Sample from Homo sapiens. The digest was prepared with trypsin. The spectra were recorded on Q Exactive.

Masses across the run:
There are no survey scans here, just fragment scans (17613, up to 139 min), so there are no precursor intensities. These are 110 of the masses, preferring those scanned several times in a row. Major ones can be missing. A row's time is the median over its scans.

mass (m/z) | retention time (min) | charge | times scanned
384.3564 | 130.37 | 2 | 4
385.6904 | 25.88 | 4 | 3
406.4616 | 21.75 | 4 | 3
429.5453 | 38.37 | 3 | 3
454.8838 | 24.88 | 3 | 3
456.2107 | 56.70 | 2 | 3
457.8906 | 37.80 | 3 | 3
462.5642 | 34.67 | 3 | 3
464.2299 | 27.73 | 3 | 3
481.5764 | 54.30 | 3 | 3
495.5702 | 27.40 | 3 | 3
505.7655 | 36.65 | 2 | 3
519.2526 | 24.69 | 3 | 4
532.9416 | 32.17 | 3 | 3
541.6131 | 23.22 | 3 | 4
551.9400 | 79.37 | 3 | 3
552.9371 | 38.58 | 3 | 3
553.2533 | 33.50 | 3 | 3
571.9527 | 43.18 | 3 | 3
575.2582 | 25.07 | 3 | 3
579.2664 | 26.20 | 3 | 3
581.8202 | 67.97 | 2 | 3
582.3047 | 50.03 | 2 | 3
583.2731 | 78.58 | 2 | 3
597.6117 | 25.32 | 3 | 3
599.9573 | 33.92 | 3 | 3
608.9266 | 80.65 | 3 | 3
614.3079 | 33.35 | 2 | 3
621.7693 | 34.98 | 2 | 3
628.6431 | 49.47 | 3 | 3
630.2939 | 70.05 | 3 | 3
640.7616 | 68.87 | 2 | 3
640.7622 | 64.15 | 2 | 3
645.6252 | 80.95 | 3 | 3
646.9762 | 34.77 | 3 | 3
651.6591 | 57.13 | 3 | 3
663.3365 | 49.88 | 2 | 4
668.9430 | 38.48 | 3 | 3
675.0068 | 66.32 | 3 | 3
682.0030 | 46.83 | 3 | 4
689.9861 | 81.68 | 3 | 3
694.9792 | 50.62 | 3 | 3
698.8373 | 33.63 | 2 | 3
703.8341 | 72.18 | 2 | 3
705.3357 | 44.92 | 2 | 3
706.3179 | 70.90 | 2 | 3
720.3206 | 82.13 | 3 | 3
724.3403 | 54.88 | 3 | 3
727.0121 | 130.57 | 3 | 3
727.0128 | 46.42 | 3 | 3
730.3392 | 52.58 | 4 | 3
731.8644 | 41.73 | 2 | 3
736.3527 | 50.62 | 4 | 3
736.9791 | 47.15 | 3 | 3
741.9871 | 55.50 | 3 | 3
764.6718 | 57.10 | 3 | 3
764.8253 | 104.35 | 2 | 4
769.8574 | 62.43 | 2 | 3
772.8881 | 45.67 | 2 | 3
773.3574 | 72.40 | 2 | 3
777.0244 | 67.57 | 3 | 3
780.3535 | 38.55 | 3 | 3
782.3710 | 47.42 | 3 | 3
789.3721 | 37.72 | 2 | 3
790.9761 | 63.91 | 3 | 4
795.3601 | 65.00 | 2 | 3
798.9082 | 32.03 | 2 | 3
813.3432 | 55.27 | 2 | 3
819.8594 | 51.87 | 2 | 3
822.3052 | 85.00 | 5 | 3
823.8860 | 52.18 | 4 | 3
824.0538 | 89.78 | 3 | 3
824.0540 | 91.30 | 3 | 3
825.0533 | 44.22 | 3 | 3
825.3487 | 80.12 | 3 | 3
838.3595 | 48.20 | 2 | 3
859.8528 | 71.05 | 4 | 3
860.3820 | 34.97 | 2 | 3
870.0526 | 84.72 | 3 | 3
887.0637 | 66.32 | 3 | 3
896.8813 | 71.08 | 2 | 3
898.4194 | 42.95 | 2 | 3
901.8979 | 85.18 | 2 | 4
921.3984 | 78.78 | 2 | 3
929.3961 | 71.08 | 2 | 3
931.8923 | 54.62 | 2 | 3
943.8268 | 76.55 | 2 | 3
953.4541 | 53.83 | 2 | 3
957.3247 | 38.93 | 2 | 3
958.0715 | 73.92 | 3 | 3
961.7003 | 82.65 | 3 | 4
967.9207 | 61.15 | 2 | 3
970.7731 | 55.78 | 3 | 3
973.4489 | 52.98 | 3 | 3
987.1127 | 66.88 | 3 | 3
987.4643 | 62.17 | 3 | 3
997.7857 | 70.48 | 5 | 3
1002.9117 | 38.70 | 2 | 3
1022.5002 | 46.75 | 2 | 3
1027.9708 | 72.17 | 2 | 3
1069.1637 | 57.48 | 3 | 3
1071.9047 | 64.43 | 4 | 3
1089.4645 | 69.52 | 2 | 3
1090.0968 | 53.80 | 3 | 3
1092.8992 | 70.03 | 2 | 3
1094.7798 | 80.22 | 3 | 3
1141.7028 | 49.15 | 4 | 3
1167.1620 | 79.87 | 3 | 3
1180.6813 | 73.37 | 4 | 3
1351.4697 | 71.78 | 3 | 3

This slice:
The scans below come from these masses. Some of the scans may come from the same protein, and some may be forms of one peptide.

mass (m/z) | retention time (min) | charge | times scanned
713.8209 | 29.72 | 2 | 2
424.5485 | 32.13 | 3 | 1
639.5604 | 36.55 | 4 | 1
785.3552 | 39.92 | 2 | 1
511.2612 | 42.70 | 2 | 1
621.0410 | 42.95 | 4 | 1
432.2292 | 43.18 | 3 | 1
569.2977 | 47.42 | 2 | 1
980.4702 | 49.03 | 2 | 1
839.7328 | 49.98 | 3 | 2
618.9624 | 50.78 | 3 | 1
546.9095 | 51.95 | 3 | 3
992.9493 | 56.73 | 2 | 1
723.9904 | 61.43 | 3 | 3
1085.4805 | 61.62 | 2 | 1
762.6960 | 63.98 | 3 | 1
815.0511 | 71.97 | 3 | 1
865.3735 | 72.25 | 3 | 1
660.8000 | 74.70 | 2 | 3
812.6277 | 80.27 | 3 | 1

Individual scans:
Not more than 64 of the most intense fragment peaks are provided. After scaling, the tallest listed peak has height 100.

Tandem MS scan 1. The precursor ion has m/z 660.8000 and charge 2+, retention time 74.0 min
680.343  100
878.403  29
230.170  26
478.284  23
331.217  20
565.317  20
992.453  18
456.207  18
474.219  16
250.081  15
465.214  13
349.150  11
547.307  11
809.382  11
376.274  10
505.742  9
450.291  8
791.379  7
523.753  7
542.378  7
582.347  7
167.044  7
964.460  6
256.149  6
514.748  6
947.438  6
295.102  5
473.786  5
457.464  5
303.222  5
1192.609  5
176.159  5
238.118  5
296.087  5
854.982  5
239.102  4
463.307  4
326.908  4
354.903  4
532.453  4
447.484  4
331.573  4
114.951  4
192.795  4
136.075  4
Assigned peaks: {"b1 +[TMT6plex]-T": 331.217, "b2 +F": 478.284, "b3 +S": 565.317, "b4 +D": 680.343, "b5 +E": 809.382, "b3-H2O": 547.307, "b5-H2O": 791.379, "b6-H3PO4": 878.403, "b7-H3PO4": 992.453, "a1": 303.222, "a2": 450.291, "intact tag": 230.170}
Interpretation: [TMT6plex]-TFSDES[Phospho]NVL (confident, 99%)

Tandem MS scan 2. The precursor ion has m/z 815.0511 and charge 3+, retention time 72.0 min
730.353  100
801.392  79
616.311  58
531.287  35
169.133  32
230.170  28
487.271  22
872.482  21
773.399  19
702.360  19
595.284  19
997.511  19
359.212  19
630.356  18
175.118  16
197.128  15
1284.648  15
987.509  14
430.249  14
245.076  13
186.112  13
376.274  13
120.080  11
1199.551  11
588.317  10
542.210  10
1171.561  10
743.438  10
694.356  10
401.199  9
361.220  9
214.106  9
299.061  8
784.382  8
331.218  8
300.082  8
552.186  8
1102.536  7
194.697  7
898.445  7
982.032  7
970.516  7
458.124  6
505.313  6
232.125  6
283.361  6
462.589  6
Assigned peaks: {"y1 +R": 175.118, "y3 +SV": 361.220, "y5 +SM[Oxidation]": 595.284, "y6 +V": 694.356, "b1 +[TMT6plex]-E": 359.212, "b2 +A": 430.249, "b3 +G": 487.271, "b4 +E": 616.311, "b5 +N": 730.353, "b6 +A": 801.392, "b7 +P": 898.445, "b8 +V": 997.511, "y5-CH4SO": 531.287, "y6-CH4SO": 630.356, "y7-CH4SO": 743.438, "y8-CH4SO": 872.482, "y9-CH4SO": 987.509, "y10-CH4SO": 1102.536, "a1": 331.218, "a4": 588.317, "a5": 702.360, "a6": 773.399, "int(PV-CO)": 169.133, "int(PV)": 197.128, "int(DE)": 245.076, "intact tag": 230.170}
Interpretation: [TMT6plex]-EAGENAPVLS[Phospho]DDELVSM[Oxidation]SVR (confident, 99%)

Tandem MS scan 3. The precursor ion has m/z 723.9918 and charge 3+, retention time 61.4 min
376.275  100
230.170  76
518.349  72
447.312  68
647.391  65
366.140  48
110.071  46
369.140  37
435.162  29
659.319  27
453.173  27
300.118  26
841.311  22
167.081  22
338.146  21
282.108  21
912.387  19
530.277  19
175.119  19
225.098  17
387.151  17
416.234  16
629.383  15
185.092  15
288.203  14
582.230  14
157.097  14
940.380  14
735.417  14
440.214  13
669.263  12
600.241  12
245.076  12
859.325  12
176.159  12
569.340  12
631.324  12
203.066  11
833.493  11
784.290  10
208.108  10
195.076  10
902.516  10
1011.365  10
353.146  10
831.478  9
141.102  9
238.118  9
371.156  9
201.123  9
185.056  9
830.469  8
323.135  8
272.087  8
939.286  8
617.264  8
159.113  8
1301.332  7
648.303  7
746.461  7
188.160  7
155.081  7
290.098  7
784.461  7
Assigned peaks: {"y1 +K[TMT6plex]": 376.275, "y2 +A": 447.312, "y3 +A": 518.349, "y4 +E": 647.391, "y5 +V": 746.461, "y6 +S": 833.493, "b3 +[Acetyl]-ADH": 366.140, "b4 +S": 453.173, "b5 +F": 600.241, "b8 +S[Phospho]DG": 939.286, "y4-H2O": 629.383, "b4-H2O": 435.162, "b5-H2O": 582.230, "b6-H3PO4": 669.263, "b7-H3PO4": 784.290, "b8-H3PO4": 841.311, "b9-H3PO4": 940.380, "a3": 338.146, "int(GV)": 157.097, "int(PS-H2O)": 167.081, "int(SD-H2O)": 185.056, "int(PS)": 185.092, "int(SD)": 203.066, "int(HS)": 225.098, "int(SDS-H2O)": 272.087, "int(PSD-H2O)": 282.108, "int(SDS)": 290.098, "int(PSD)": 300.118, "int(PSDS)": 387.151, "imm H": 110.071, "intact tag": 230.170}
Interpretation: [Acetyl]-ADHSFS[Phospho]DGVPSDSVEAAK[TMT6plex] (probable, 85%) / [Acetyl]-ADHSFSDGVPS[Phospho]DSVEAAK[TMT6plex] (unlikely, 10%)
The site of the modification is ambiguous.

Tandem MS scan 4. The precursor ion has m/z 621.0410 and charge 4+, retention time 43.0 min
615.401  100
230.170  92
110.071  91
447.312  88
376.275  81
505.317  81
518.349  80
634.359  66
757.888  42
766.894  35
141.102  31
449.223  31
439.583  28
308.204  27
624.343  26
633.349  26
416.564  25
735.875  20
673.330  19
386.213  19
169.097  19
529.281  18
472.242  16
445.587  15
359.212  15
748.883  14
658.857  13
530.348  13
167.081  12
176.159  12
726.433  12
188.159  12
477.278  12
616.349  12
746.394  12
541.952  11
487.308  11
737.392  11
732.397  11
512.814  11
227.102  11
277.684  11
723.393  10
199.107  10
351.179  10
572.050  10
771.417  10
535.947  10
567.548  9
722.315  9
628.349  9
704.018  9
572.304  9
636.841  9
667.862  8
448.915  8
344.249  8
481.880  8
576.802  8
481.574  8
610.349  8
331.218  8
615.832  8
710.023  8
Assigned peaks: {"y1 +K[TMT6plex]": 376.275, "y2 +E": 505.317, "y3 +E": 634.359, "y4 +H": 771.417, "y4++": 386.213, "b1 +[TMT6plex]-E": 359.212, "y2-H2O": 487.308, "y3-H2O": 616.349, "b3-H3PO4": 529.281, "b4-H3PO4": 628.349, "b6-H3PO4++": 576.802, "a1": 331.218, "imm H": 110.071, "intact tag": 230.170}
Interpretation: [TMT6plex]-ET[Phospho]SVS[Phospho]K[TMT6plex]EDTDHEEK[TMT6plex] (unlikely, 35%) / [TMT6plex]-ETS[Phospho]VS[Phospho]K[TMT6plex]EDTDHEEK[TMT6plex] (unlikely, 35%) / [TMT6plex]-ETS[Phospho]VSK[TMT6plex]EDT[Phospho]DHEEK[TMT6plex] (unlikely, 15%) / [TMT6plex]-ET[Phospho]SVSK[TMT6plex]EDT[Phospho]DHEEK[TMT6plex] (unlikely, 10%)
The site of the modification is ambiguous.

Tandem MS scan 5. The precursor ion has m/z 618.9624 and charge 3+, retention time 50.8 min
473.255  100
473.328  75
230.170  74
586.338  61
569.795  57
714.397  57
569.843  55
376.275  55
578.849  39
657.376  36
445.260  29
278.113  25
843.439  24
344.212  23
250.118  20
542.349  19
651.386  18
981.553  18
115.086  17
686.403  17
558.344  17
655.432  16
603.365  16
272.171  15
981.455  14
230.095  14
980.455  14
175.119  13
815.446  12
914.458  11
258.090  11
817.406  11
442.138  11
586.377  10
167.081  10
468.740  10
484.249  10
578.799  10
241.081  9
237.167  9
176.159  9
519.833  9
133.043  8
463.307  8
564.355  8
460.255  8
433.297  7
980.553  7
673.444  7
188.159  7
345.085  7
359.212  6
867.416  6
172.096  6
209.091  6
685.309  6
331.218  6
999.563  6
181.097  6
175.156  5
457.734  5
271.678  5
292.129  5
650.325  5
Assigned peaks: {"y1 +K[TMT6plex]": 376.275, "y2 +P": 473.328, "y2++": 237.167, "b1 +[TMT6plex]-N": 344.212, "b2 +E": 473.255, "b3 +L": 586.338, "b4 +Q": 714.397, "b5 +E": 843.439, "y3-H3PO4": 542.349, "y3-H3PO4++": 271.678, "y4-H3PO4": 657.376, "y5-H3PO4": 817.406, "y6-H3PO4": 914.458, "y6-H3PO4++": 457.734, "a2": 445.260, "a3": 558.344, "a4": 686.403, "a5": 815.446, "int(PC[Carbamidomethyl]-CO)": 230.095, "int(PC[Carbamidomethyl])": 258.090, "imm C(cam)": 133.043, "intact tag": 230.170}
Interpretation: [TMT6plex]-NELQEPC[Carbamidomethyl]DS[Phospho]PK[TMT6plex] (confident, 99%)

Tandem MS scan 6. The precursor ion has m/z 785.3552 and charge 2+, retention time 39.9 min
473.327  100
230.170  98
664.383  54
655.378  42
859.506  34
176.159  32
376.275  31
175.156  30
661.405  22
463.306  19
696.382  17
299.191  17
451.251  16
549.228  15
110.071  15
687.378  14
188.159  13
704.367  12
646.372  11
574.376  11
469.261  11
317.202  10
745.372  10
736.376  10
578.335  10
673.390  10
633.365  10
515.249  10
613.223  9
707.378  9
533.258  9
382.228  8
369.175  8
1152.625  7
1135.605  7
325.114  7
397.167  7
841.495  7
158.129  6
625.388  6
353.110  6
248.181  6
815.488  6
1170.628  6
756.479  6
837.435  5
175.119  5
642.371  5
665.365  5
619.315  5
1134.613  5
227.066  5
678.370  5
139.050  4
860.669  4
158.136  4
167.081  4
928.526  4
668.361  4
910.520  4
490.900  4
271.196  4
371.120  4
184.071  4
Assigned peaks: {"y1 +K[TMT6plex]": 376.275, "y2 +P": 473.327, "y3 +T": 574.376, "y4 +S": 661.405, "y6 +PT": 859.506, "b1 +[TMT6plex]-S[Phospho]": 397.167, "y6-H2O": 841.495, "y7-H3PO4": 928.526, "b3-H3PO4": 613.223, "a1": 369.175, "intact tag": 230.170}
Interpretation: [TMT6plex]-S[Phospho]M[Oxidation]S[Phospho]PTSTPK[TMT6plex] (probable, 95%)

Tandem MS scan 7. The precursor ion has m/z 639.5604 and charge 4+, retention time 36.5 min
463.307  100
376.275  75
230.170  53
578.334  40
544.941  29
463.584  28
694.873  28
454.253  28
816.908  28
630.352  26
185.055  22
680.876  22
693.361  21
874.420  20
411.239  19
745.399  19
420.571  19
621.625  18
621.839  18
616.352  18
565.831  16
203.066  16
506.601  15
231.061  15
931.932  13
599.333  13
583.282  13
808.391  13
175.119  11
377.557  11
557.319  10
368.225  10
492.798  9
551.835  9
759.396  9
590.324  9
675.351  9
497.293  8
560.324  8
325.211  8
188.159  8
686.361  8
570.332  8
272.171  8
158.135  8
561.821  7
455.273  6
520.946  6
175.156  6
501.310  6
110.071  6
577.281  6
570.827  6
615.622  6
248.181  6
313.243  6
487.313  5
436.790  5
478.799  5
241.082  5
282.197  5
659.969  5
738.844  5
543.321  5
Assigned peaks: {"y1 +K[TMT6plex]": 376.275, "y2 +S": 463.307, "y3 +D": 578.334, "y4 +D": 693.361, "y5 +D": 808.391, "b3++ +[TMT6plex]-RK[TMT6plex]E": 436.790, "b4++ +E": 501.310, "b5++ +E": 565.831, "b5+++": 377.557, "b6++ +E": 630.352, "b6+++": 420.571, "b7++ +E": 694.873, "b7+++": 463.584, "b8++ +E": 759.396, "b8+++": 506.601, "b9++ +D": 816.908, "b9+++": 544.941, "b10++ +D": 874.420, "b10+++": 583.282, "b11++ +D": 931.932, "b11+++": 621.625, "b12+++ +D": 659.969, "y3-H2O": 560.324, "y4-H2O": 675.351, "b4-NH3++": 492.798, "b5-NH3++": 557.319, "b6-NH3++": 621.839, "b7-NH3++": 686.361, "int(DS-H2O)": 185.055, "int(DS)": 203.066, "int(DD)": 231.061, "int(K[TMT6plex]EE)": 616.352, "intact tag": 230.170}
Interpretation: [TMT6plex]-RK[TMT6plex]EEEEEEDDDDDSK[TMT6plex] (confident, 99%)

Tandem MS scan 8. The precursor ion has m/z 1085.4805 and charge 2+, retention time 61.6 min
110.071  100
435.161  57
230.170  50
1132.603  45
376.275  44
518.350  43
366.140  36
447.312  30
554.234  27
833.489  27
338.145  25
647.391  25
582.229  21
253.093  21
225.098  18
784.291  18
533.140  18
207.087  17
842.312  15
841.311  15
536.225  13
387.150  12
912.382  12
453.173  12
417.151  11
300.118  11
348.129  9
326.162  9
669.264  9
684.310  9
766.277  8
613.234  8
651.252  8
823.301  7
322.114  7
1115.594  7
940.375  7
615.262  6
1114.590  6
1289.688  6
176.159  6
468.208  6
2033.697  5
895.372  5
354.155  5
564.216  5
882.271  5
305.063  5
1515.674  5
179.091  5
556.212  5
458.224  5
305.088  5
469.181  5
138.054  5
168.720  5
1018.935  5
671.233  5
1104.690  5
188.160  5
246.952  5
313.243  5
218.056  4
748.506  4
The same neutral mass as scan 3, in a different charge state and at about the same time. A modification may sit on another residue here, which would move the fragments between the two sites. Recurring here: scan 3's b3, y1, y2, y3, y4 and y6.
Assigned peaks: {"y1 +K[TMT6plex]": 376.275, "y2 +A": 447.312, "y3 +A": 518.350, "y4 +E": 647.391, "y6 +SV": 833.489, "y9 +PSD": 1132.603, "b3 +[Acetyl]-ADH": 366.140, "b4 +S[Phospho]": 533.140, "b7 +FSD": 882.271, "y9-H2O": 1114.590, "b3-H2O": 348.129, "b4-H3PO4": 435.161, "b5-H3PO4": 582.229, "b6-H3PO4": 669.264, "b7-H3PO4": 784.291, "b8-H3PO4": 841.311, "b9-H3PO4": 940.375, "a3": 338.145, "int(DH-CO)": 225.098, "int(DH)": 253.093, "int(PSD)": 300.118, "int(HS[Phospho])": 305.063, "int(PSDS)": 387.150, "int(PSDSVE)": 615.262, "imm H": 110.071, "intact tag": 230.170, "b8-H3PO4 iso1": 842.312, "y9-H2O iso1": 1115.594}
Interpretation: [Acetyl]-ADHS[Phospho]FSDGVPSDSVEAAK[TMT6plex] (likely, 70%) / [Acetyl]-ADHSFS[Phospho]DGVPSDSVEAAK[TMT6plex] (unlikely, 30%)
The site of the modification is ambiguous.

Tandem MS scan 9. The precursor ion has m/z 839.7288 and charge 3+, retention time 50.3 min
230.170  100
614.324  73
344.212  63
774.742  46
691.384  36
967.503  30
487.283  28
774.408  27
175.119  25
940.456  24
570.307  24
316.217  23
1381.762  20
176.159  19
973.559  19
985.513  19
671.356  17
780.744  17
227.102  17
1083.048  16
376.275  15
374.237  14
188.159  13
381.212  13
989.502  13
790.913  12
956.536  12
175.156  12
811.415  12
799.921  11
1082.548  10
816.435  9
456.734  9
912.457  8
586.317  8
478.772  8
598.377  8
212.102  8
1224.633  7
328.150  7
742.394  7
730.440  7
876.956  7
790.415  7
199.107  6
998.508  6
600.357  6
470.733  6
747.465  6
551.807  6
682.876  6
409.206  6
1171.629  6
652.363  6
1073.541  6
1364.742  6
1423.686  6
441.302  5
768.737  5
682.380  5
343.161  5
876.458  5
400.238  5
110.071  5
Assigned peaks: {"y1 +K[TMT6plex]": 376.275, "y4 +SQR": 747.465, "y4++": 374.237, "y6 +PE": 973.559, "y6++": 487.283, "y7++ +E": 551.807, "b1 +[TMT6plex]-N": 344.212, "b3 +PE": 570.307, "b4 +T": 671.356, "b5 +A": 742.394, "y4-NH3": 730.440, "y6-NH3": 956.536, "y6-NH3++": 478.772, "y8-H3PO4": 1171.629, "y8-H3PO4++": 586.317, "y10-H3PO4": 1381.762, "y10-H3PO4++": 691.384, "b6-H3PO4": 811.415, "b7-H3PO4": 940.456, "a1": 316.217, "int(PET)": 328.150, "intact tag": 230.170}
Interpretation: [TMT6plex]-NPETAS[Phospho]EPLS[Phospho]EPESQRK[TMT6plex] (confident, 99%)

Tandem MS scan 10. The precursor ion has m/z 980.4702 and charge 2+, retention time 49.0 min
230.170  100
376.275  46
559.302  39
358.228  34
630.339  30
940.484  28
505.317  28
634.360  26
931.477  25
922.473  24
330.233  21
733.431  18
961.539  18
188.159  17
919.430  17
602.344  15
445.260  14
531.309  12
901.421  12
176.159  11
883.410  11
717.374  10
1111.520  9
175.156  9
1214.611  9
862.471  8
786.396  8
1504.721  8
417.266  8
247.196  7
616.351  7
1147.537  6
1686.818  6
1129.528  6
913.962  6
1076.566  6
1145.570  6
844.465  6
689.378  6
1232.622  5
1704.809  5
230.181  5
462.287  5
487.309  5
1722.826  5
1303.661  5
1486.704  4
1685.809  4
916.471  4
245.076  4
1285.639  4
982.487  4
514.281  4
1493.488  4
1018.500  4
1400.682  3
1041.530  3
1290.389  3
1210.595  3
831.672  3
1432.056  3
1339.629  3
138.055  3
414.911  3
Assigned peaks: {"y1 +K[TMT6plex]": 376.275, "y2 +E": 505.317, "y3 +E": 634.360, "y4 +V": 733.431, "y5 +E": 862.471, "y6 +V": 961.539, "y7 +D": 1076.566, "b1 +[TMT6plex]-Q": 358.228, "b2 +S": 445.260, "b3 +N": 559.302, "b4 +A": 630.339, "b5 +S": 717.374, "y2-H2O": 487.309, "y3-H2O": 616.351, "y5-H2O": 844.465, "y9-H3PO4": 1232.622, "y10-H3PO4": 1303.661, "y12-H3PO4": 1504.721, "b6-H3PO4": 786.396, "b7-H3PO4": 901.421, "b9-H3PO4": 1129.528, "a1": 330.233, "a2": 417.266, "a3": 531.309, "a4": 602.344, "a5": 689.378, "precursor-H3PO4++": 931.477, "intact tag": 230.170}
Interpretation: [TMT6plex]-QSNASS[Phospho]DVEVEEK[TMT6plex] (confident, 98%)

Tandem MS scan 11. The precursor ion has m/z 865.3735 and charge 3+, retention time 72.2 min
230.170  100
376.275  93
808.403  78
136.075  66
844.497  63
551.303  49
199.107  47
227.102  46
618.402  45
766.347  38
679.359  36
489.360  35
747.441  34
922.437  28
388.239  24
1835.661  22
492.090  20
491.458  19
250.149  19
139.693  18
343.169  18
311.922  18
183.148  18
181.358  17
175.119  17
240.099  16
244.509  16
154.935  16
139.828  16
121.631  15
Assigned peaks: {"y1 +K[TMT6plex]": 376.275, "y2 +L": 489.360, "y3 +E": 618.402, "y4 +E": 747.441, "y5 +P": 844.497, "b2 +[TMT6plex]-SA": 388.239, "b3 +Y": 551.303, "b4 +Q": 679.359, "b5 +E": 808.403, "int(PE-CO)": 199.107, "int(PE)": 227.102, "imm Y": 136.075, "intact tag": 230.170}
Interpretation: [TMT6plex]-SAYQEYDS[Phospho]DS[Phospho]DVPEELK[TMT6plex] selected as M+1 (possible, 45%) / [TMT6plex]-SAYQEY[Phospho]DS[Phospho]DSDVPEELK[TMT6plex] selected as M+1 (unlikely, 25%) / [TMT6plex]-SAYQEY[Phospho]DSDS[Phospho]DVPEELK[TMT6plex] selected as M+1 (unlikely, 25%)
The site of the modification is ambiguous.

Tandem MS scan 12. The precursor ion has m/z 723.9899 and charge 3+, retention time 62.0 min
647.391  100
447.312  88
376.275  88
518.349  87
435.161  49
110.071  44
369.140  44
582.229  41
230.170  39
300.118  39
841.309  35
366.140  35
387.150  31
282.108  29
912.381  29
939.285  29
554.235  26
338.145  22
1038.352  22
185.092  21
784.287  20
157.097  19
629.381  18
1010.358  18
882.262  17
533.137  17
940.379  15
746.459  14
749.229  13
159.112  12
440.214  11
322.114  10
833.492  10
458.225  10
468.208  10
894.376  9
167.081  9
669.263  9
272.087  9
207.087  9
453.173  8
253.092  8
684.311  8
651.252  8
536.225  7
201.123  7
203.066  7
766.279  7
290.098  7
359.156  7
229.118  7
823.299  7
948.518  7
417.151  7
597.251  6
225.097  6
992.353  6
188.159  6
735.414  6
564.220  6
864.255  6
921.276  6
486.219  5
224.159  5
Same precursor as scan 3. A modification may sit on another residue here, which would move the fragments between the two sites. Shared peaks include that scan's b3, b8, y1, y2, y3, y4, y5 and y6.
Assigned peaks: {"y1 +K[TMT6plex]": 376.275, "y2 +A": 447.312, "y2++": 224.159, "y3 +A": 518.349, "y4 +E": 647.391, "y5 +V": 746.459, "y6 +S": 833.492, "y7 +D": 948.518, "b3 +[Acetyl]-ADH": 366.140, "b4 +S[Phospho]": 533.137, "b7 +FSD": 882.262, "b8 +G": 939.285, "b9 +V": 1038.352, "y4-H2O": 629.381, "b4-H3PO4": 435.161, "b5-H3PO4": 582.229, "b6-H3PO4": 669.263, "b6-H2O": 749.229, "b7-H3PO4": 784.287, "b7-H2O": 864.255, "b8-H3PO4": 841.309, "b8-H2O": 921.276, "b9-H3PO4": 940.379, "a3": 338.145, "a9": 1010.358, "int(GV)": 157.097, "int(PS-H2O)": 167.081, "int(PS)": 185.092, "int(VE-CO)": 201.123, "int(SD)": 203.066, "int(DH-CO)": 225.097, "int(VE)": 229.118, "int(DH)": 253.092, "int(SDS-H2O)": 272.087, "int(PSD-H2O)": 282.108, "int(SDS)": 290.098, "int(PSD)": 300.118, "int(SDGV)": 359.156, "int(PSDS)": 387.150, "int(PSDSV)": 486.219, "imm H": 110.071, "intact tag": 230.170}
Interpretation: [Acetyl]-ADHS[Phospho]FSDGVPSDSVEAAK[TMT6plex] (confident, 98%)

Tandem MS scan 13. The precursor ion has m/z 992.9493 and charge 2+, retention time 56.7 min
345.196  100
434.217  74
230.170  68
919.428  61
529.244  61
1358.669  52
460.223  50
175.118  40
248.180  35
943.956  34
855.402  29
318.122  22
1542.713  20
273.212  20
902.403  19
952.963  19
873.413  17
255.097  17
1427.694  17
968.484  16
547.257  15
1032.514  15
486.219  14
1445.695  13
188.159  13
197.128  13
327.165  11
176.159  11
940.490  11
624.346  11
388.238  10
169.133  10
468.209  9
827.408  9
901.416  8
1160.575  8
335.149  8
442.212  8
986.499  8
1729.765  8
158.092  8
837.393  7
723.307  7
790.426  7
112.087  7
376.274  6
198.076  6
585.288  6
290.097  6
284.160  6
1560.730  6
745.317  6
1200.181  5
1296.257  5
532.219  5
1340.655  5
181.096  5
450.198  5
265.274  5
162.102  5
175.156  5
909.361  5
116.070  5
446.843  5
Assigned peaks: no ion series assigned
Interpretation: no peptide assigned

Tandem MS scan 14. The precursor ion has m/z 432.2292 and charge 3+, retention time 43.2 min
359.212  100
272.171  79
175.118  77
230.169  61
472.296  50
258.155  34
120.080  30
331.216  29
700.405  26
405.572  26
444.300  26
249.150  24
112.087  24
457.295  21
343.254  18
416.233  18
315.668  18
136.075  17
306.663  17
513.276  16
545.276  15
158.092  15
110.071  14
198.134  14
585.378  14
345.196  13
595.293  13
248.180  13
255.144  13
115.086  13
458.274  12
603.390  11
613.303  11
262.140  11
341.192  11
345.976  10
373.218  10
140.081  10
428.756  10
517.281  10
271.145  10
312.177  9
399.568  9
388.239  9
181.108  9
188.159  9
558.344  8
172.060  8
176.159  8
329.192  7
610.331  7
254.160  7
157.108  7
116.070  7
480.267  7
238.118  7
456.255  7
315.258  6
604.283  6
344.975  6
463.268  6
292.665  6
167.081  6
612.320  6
Assigned peaks: {"y1 +R": 175.118, "y2 +P": 272.171, "b1 +[TMT6plex]-E": 359.212, "b2 +L": 472.296, "b4 +EV": 700.405, "b5++ +R": 428.756, "y1-H2O": 157.108, "y1-NH3": 158.092, "y2-H2O": 254.160, "y2-NH3": 255.144, "y3-H3PO4": 341.192, "y4-H3PO4++": 249.150, "b6-H3PO4++": 463.268, "a1": 331.216, "a2": 444.300, "precursor-H3PO4+++": 399.568, "imm R-NH3": 112.087, "intact tag": 230.169}
Interpretation: [TMT6plex]-ELEVRS[Phospho]PR (confident, 99%)

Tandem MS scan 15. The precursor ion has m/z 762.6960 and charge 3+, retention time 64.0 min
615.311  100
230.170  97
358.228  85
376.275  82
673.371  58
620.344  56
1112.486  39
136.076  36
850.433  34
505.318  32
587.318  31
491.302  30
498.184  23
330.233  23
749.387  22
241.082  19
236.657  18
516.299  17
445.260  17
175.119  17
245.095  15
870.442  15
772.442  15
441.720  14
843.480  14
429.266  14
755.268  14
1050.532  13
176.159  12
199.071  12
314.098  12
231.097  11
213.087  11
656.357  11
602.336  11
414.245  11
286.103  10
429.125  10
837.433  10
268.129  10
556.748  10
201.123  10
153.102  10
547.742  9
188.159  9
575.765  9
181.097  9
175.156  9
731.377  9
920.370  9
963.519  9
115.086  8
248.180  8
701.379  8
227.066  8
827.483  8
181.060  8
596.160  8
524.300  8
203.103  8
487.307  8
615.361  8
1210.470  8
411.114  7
Assigned peaks: {"y1 +K[TMT6plex]": 376.275, "y2 +D": 491.302, "y3 +E": 620.344, "y4 +E": 749.387, "y5 +T": 850.433, "y6 +I": 963.519, "b1 +[TMT6plex]-Q": 358.228, "b3 +PC[Carbamidomethyl]": 615.311, "b8": 1210.470, "y3-H2O": 602.336, "y4-H2O": 731.377, "b8-H3PO4": 1112.486, "a1": 330.233, "a3": 587.318, "int(TE-CO)": 203.103, "int(TE-H2O)": 213.087, "int(TE)": 231.097, "int(PS[Phospho]ESD)": 596.160, "intact tag": 230.170}
Interpretation: [TMT6plex]-QPC[Carbamidomethyl]PS[Phospho]ESDIITEEDK[TMT6plex] (likely, 70%) / [TMT6plex]-QPC[Carbamidomethyl]PSES[Phospho]DIITEEDK[TMT6plex] (unlikely, 25%)
The site of the modification is ambiguous.

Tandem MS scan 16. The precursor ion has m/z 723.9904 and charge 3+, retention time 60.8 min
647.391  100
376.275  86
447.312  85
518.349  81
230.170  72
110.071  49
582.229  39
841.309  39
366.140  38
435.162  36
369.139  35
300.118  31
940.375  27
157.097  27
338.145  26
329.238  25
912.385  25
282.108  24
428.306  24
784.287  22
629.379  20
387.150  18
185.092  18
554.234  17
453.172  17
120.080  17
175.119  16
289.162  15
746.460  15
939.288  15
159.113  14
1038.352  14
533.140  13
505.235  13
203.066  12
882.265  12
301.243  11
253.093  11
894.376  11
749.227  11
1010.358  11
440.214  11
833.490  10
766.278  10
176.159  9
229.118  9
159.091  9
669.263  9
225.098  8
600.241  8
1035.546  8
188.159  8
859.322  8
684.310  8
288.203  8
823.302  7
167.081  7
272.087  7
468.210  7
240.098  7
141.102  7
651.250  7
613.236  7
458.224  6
Same precursor as scan 12. A modification may sit on another residue here, which would move the fragments between the two sites. Recurring here: that scan's b8, b9, y1, y2, y3, y4, y5 and y6.
Assigned peaks: {"y1 +K[TMT6plex]": 376.275, "y2 +A": 447.312, "y3 +A": 518.349, "y4 +E": 647.391, "y5 +V": 746.460, "y6 +S": 833.490, "y8 +SD": 1035.546, "b3 +[Acetyl]-ADH": 366.140, "b4 +S": 453.172, "b5 +F": 600.241, "b7 +S[Phospho]D": 882.265, "b8 +G": 939.288, "b9 +V": 1038.352, "y4-H2O": 629.379, "b4-H2O": 435.162, "b5-H2O": 582.229, "b6-H3PO4": 669.263, "b6-H2O": 749.227, "b7-H3PO4": 784.287, "b8-H3PO4": 841.309, "b9-H3PO4": 940.375, "a3": 338.145, "a9": 1010.358, "int(GV)": 157.097, "int(PS-H2O)": 167.081, "int(PS)": 185.092, "int(SD)": 203.066, "int(HS)": 225.098, "int(VE)": 229.118, "int(DH)": 253.093, "int(PSD-H2O)": 282.108, "int(PSD)": 300.118, "int(PSDS)": 387.150, "imm H": 110.071, "imm F": 120.080, "intact tag": 230.170}
Interpretation: [Acetyl]-ADHSFS[Phospho]DGVPSDSVEAAK[TMT6plex] (probable, 85%) / [Acetyl]-ADHS[Phospho]FSDGVPSDSVEAAK[TMT6plex] (unlikely, 15%)
The site of the modification is ambiguous.

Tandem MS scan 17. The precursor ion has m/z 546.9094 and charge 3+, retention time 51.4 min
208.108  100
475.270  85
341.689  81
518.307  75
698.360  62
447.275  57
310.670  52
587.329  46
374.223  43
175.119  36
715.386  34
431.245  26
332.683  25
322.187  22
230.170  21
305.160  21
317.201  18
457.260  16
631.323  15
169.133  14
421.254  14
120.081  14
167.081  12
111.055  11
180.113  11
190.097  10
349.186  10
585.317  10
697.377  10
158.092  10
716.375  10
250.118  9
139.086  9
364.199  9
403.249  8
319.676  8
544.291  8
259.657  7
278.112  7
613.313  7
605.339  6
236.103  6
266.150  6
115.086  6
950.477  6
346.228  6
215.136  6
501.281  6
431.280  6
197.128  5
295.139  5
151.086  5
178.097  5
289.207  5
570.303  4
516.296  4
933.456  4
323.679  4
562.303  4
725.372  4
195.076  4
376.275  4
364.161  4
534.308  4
Assigned peaks: {"y1 +R": 175.119, "y2 +F": 322.187, "y3 +V": 421.254, "y4 +P": 518.307, "y4++": 259.657, "b1 +[TMT6plex]-S": 317.201, "b2 +G": 374.223, "b3 +T": 475.270, "b4 +S": 562.303, "y1-NH3": 158.092, "y2-NH3": 305.160, "y4-NH3": 501.281, "y5-H3PO4": 587.329, "y6-H3PO4": 715.386, "b3-H2O": 457.260, "b4-H2O": 544.291, "b5-H3PO4": 631.323, "a1": 289.207, "a2": 346.228, "a3": 447.275, "a4": 534.308, "int(PV-CO)": 169.133, "int(PV)": 197.128, "imm F": 120.081, "intact tag": 230.170}
Interpretation: [TMT6plex]-SGTSS[Phospho]PQS[Phospho]PVFR (confident, 98%)

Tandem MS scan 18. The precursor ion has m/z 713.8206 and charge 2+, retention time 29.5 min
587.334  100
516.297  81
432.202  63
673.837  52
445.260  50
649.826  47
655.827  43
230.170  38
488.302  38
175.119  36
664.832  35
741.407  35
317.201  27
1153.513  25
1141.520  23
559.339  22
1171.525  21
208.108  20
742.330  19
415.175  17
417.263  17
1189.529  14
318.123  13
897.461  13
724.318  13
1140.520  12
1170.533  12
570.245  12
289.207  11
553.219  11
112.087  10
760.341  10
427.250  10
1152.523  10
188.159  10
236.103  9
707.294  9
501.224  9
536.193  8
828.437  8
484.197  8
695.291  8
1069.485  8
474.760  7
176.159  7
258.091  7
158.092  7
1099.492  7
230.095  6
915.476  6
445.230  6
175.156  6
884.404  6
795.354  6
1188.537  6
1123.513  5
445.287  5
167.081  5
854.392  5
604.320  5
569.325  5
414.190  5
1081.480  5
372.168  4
Assigned peaks: {"y1 +R": 175.119, "y3 +PC[Carbamidomethyl]": 432.202, "b1 +[TMT6plex]-S": 317.201, "b2 +Q": 445.260, "b3 +A": 516.297, "b4 +A": 587.334, "b6 +PG": 741.407, "b7 +S": 828.437, "y1-NH3": 158.092, "y2-NH3": 318.123, "y3-H2O": 414.190, "y3-NH3": 415.175, "y4-H3PO4": 501.224, "y7-H3PO4": 742.330, "y9-H3PO4": 884.404, "b2-H2O": 427.250, "b4-H2O": 569.325, "b8-H3PO4": 897.461, "a1": 289.207, "a2": 417.263, "a3": 488.302, "a4": 559.339, "precursor-H3PO4++": 664.832, "int(PC[Carbamidomethyl]-CO)": 230.095, "int(PC[Carbamidomethyl])": 258.091, "imm R-NH3": 112.087, "intact tag": 230.170}
Interpretation: [TMT6plex]-SQAAPGSS[Phospho]PC[Carbamidomethyl]R (confident, 99%)

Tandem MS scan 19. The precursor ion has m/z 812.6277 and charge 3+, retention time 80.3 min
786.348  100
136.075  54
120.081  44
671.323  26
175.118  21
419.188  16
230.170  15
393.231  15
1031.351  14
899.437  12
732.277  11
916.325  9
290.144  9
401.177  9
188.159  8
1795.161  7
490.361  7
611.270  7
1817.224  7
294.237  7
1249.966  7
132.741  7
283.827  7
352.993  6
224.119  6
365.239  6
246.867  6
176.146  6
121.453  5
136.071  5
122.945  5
Assigned peaks: {"y1 +R": 175.118, "y2 +D": 290.144, "y3 +E": 419.188, "b1 +[TMT6plex]-Y": 393.231, "b3 +YD": 671.323, "b4 +D": 786.348, "b5 +I": 899.437, "y3-H2O": 401.177, "y6-H3PO4": 732.277, "a1": 365.239, "imm F": 120.081, "imm Y": 136.075, "intact tag": 230.170}
Interpretation: [TMT6plex]-YYDDIYFDS[Phospho]DS[Phospho]EDEDR (likely, 75%) / [TMT6plex]-YYDDIY[Phospho]FDSDS[Phospho]EDEDR (unlikely, 20%)
The site of the modification is ambiguous.

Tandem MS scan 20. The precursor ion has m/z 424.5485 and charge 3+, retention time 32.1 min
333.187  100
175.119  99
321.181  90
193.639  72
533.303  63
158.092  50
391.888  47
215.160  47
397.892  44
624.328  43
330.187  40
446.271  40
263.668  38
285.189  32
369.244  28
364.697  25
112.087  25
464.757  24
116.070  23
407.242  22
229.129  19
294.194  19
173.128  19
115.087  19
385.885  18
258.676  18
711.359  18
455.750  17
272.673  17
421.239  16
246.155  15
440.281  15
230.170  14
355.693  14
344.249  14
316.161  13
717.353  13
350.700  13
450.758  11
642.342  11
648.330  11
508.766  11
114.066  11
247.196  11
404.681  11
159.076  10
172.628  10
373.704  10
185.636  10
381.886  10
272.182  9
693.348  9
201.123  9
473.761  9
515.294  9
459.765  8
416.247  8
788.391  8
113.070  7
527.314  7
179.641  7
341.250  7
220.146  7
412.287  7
Assigned peaks: {"y1 +R": 175.119, "y2 +A": 246.155, "y3 +S": 333.187, "y4 +L": 446.271, "y5 +S": 533.303, "y6 +D": 648.330, "b1++ +[TMT6plex]-R": 193.639, "y1-NH3": 158.092, "y2-NH3": 229.129, "y3-NH3": 316.161, "y5-H2O": 515.294, "y7-H3PO4": 717.353, "y8-H3PO4": 788.391, "b2-NH3": 440.281, "b3-H3PO4++": 263.668, "b4-H3PO4++": 321.181, "b5-H3PO4++": 364.697, "b5-H2O++": 404.681, "b6-H3PO4++": 421.239, "b7-H3PO4++": 464.757, "precursor-H3PO4+++": 391.888, "int(SA)": 159.076, "int(SL-CO)": 173.128, "int(SL)": 201.123, "imm R-NH3": 112.087, "intact tag": 230.170}
Interpretation: [TMT6plex]-RAS[Phospho]DSLSAR (confident, 98%)

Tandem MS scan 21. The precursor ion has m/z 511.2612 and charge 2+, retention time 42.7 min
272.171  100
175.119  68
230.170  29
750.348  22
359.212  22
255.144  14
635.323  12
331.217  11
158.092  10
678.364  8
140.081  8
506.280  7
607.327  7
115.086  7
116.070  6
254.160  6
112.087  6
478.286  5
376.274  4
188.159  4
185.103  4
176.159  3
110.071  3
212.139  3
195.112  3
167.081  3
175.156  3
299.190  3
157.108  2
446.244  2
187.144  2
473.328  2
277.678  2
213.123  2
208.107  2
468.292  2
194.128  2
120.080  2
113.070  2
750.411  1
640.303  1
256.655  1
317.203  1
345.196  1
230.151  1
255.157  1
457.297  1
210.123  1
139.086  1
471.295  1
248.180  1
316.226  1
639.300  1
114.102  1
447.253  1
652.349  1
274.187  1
Assigned peaks: {"y1 +R": 175.119, "y2 +P": 272.171, "b1 +[TMT6plex]-D": 345.196, "b6": 750.348, "y1-H2O": 157.108, "y1-NH3": 158.092, "y2-H2O": 254.160, "y2-NH3": 255.144, "a1": 317.203, "imm R-NH3": 112.087, "intact tag": 230.170}
Interpretation: [TMT6plex]-DSGSSSPR (unlikely, 30%)

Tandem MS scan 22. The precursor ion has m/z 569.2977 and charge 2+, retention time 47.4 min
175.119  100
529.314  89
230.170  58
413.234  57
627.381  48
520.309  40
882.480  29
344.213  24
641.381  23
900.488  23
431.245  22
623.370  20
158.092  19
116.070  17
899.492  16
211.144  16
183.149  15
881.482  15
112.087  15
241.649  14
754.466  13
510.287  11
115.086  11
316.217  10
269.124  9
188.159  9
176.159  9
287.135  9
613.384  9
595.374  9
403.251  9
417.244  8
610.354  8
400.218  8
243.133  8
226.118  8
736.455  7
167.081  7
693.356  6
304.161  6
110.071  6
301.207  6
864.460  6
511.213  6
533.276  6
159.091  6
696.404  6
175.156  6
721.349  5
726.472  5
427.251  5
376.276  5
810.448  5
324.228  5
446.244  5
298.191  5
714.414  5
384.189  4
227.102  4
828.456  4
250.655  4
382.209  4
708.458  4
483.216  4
Assigned peaks: {"y1 +R": 175.119, "y2 +E": 304.161, "y3 +L": 417.244, "y5 +PL": 627.381, "b1 +[TMT6plex]-N": 344.213, "b2 +S[Phospho]": 511.213, "b4 +PL": 721.349, "y1-NH3": 158.092, "y2-NH3": 287.135, "y3-NH3": 400.218, "y5-NH3": 610.354, "y6-H3PO4": 696.404, "b2-H3PO4": 413.234, "b3-H3PO4": 510.287, "b4-H3PO4": 623.370, "b5-H3PO4": 736.455, "a1": 316.217, "a2": 483.216, "a4": 693.356, "precursor-H3PO4++": 520.309, "int(PL-CO)": 183.149, "int(PL)": 211.144, "int(LE)": 243.133, "int(PLL)": 324.228, "imm R-NH3": 112.087, "intact tag": 230.170}
Interpretation: [TMT6plex]-NS[Phospho]PLLER (confident, 99%)

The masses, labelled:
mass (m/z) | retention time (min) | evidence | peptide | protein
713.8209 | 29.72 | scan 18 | [TMT6plex]-SQAAPGSS[Phospho]PC[Carbamidomethyl]R | AFAP1
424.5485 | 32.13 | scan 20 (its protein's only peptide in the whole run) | [TMT6plex]-RAS[Phospho]DSLSAR | ATP11C (rests on one peptide)
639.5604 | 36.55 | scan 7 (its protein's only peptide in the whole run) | [TMT6plex]-RK[TMT6plex]EEEEEEDDDDDSK[TMT6plex] | CHD4 (rests on one peptide)
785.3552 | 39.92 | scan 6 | [TMT6plex]-S[Phospho]M[Oxidation]S[Phospho]PTSTPK[TMT6plex] | PCF11
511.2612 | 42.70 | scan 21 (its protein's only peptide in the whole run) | [TMT6plex]-DSGSSSPR (only a guess) | LRRC56, if the peptide is right (rests on one peptide)
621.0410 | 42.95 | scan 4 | [TMT6plex]-ET[Phospho]SVS[Phospho]K[TMT6plex]EDTDHEEK[TMT6plex] (site uncertain) | PSIP1
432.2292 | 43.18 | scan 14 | [TMT6plex]-ELEVRS[Phospho]PR | DPM1
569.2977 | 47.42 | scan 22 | [TMT6plex]-NS[Phospho]PLLER | MARK2
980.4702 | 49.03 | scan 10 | [TMT6plex]-QSNASS[Phospho]DVEVEEK[TMT6plex] | PSIP1
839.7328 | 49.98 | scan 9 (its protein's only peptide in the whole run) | [TMT6plex]-NPETAS[Phospho]EPLS[Phospho]EPESQRK[TMT6plex] | MIGA2 (rests on one peptide)
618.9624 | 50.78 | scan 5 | [TMT6plex]-NELQEPC[Carbamidomethyl]DS[Phospho]PK[TMT6plex] | PCF11
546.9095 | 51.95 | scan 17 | [TMT6plex]-SGTSS[Phospho]PQS[Phospho]PVFR | AFAP1
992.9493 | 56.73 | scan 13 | unknown | -
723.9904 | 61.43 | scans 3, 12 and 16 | [Acetyl]-ADHS[Phospho]FSDGVPSDSVEAAK[TMT6plex] | NAP1L4
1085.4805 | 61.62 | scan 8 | [Acetyl]-ADHS[Phospho]FSDGVPSDSVEAAK[TMT6plex] (site uncertain) | NAP1L4
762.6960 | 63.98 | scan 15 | [TMT6plex]-QPC[Carbamidomethyl]PS[Phospho]ESDIITEEDK[TMT6plex] (site uncertain) | PSIP1
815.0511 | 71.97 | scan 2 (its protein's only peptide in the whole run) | [TMT6plex]-EAGENAPVLS[Phospho]DDELVSM[Oxidation]SVR | MAFK (rests on one peptide)
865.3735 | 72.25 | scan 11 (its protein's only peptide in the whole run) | [TMT6plex]-SAYQEYDS[Phospho]DS[Phospho]DVPEELK[TMT6plex] selected as M+1 (site uncertain) | VPS50 (rests on one peptide)
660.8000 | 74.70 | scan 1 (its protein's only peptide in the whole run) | [TMT6plex]-TFSDES[Phospho]NVL | ATP11C (rests on one peptide)
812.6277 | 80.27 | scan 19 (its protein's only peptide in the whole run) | [TMT6plex]-YYDDIYFDS[Phospho]DS[Phospho]EDEDR (site uncertain) | EAPP (rests on one peptide)

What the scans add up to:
- Scans 1 and 20: 2 peptides of Phospholipid-transporting ATPase IG (ATP11C, Q8NB49). These scans cover residues 1106-1114 and 1124-1132 of its 1132 residues.
- Scans 4, 10 and 15: 3 peptides of PC4 and SFRS1-interacting protein (PSIP1, O75475). These scans cover residues 101-127 and 202-216 of its 530 residues.
- Scans 5 and 6: 2 peptides of Pre-mRNA cleavage complex 2 protein Pcf11 (PCF11, O94913). These scans cover residues 509-517 and 1512-1522 of its 1555 residues.
- Scans 17 and 18: 2 peptides of Actin filament-associated protein 1 (AFAP1, Q8N556). These scans cover residues 661-672 and 704-714 of its 730 residues.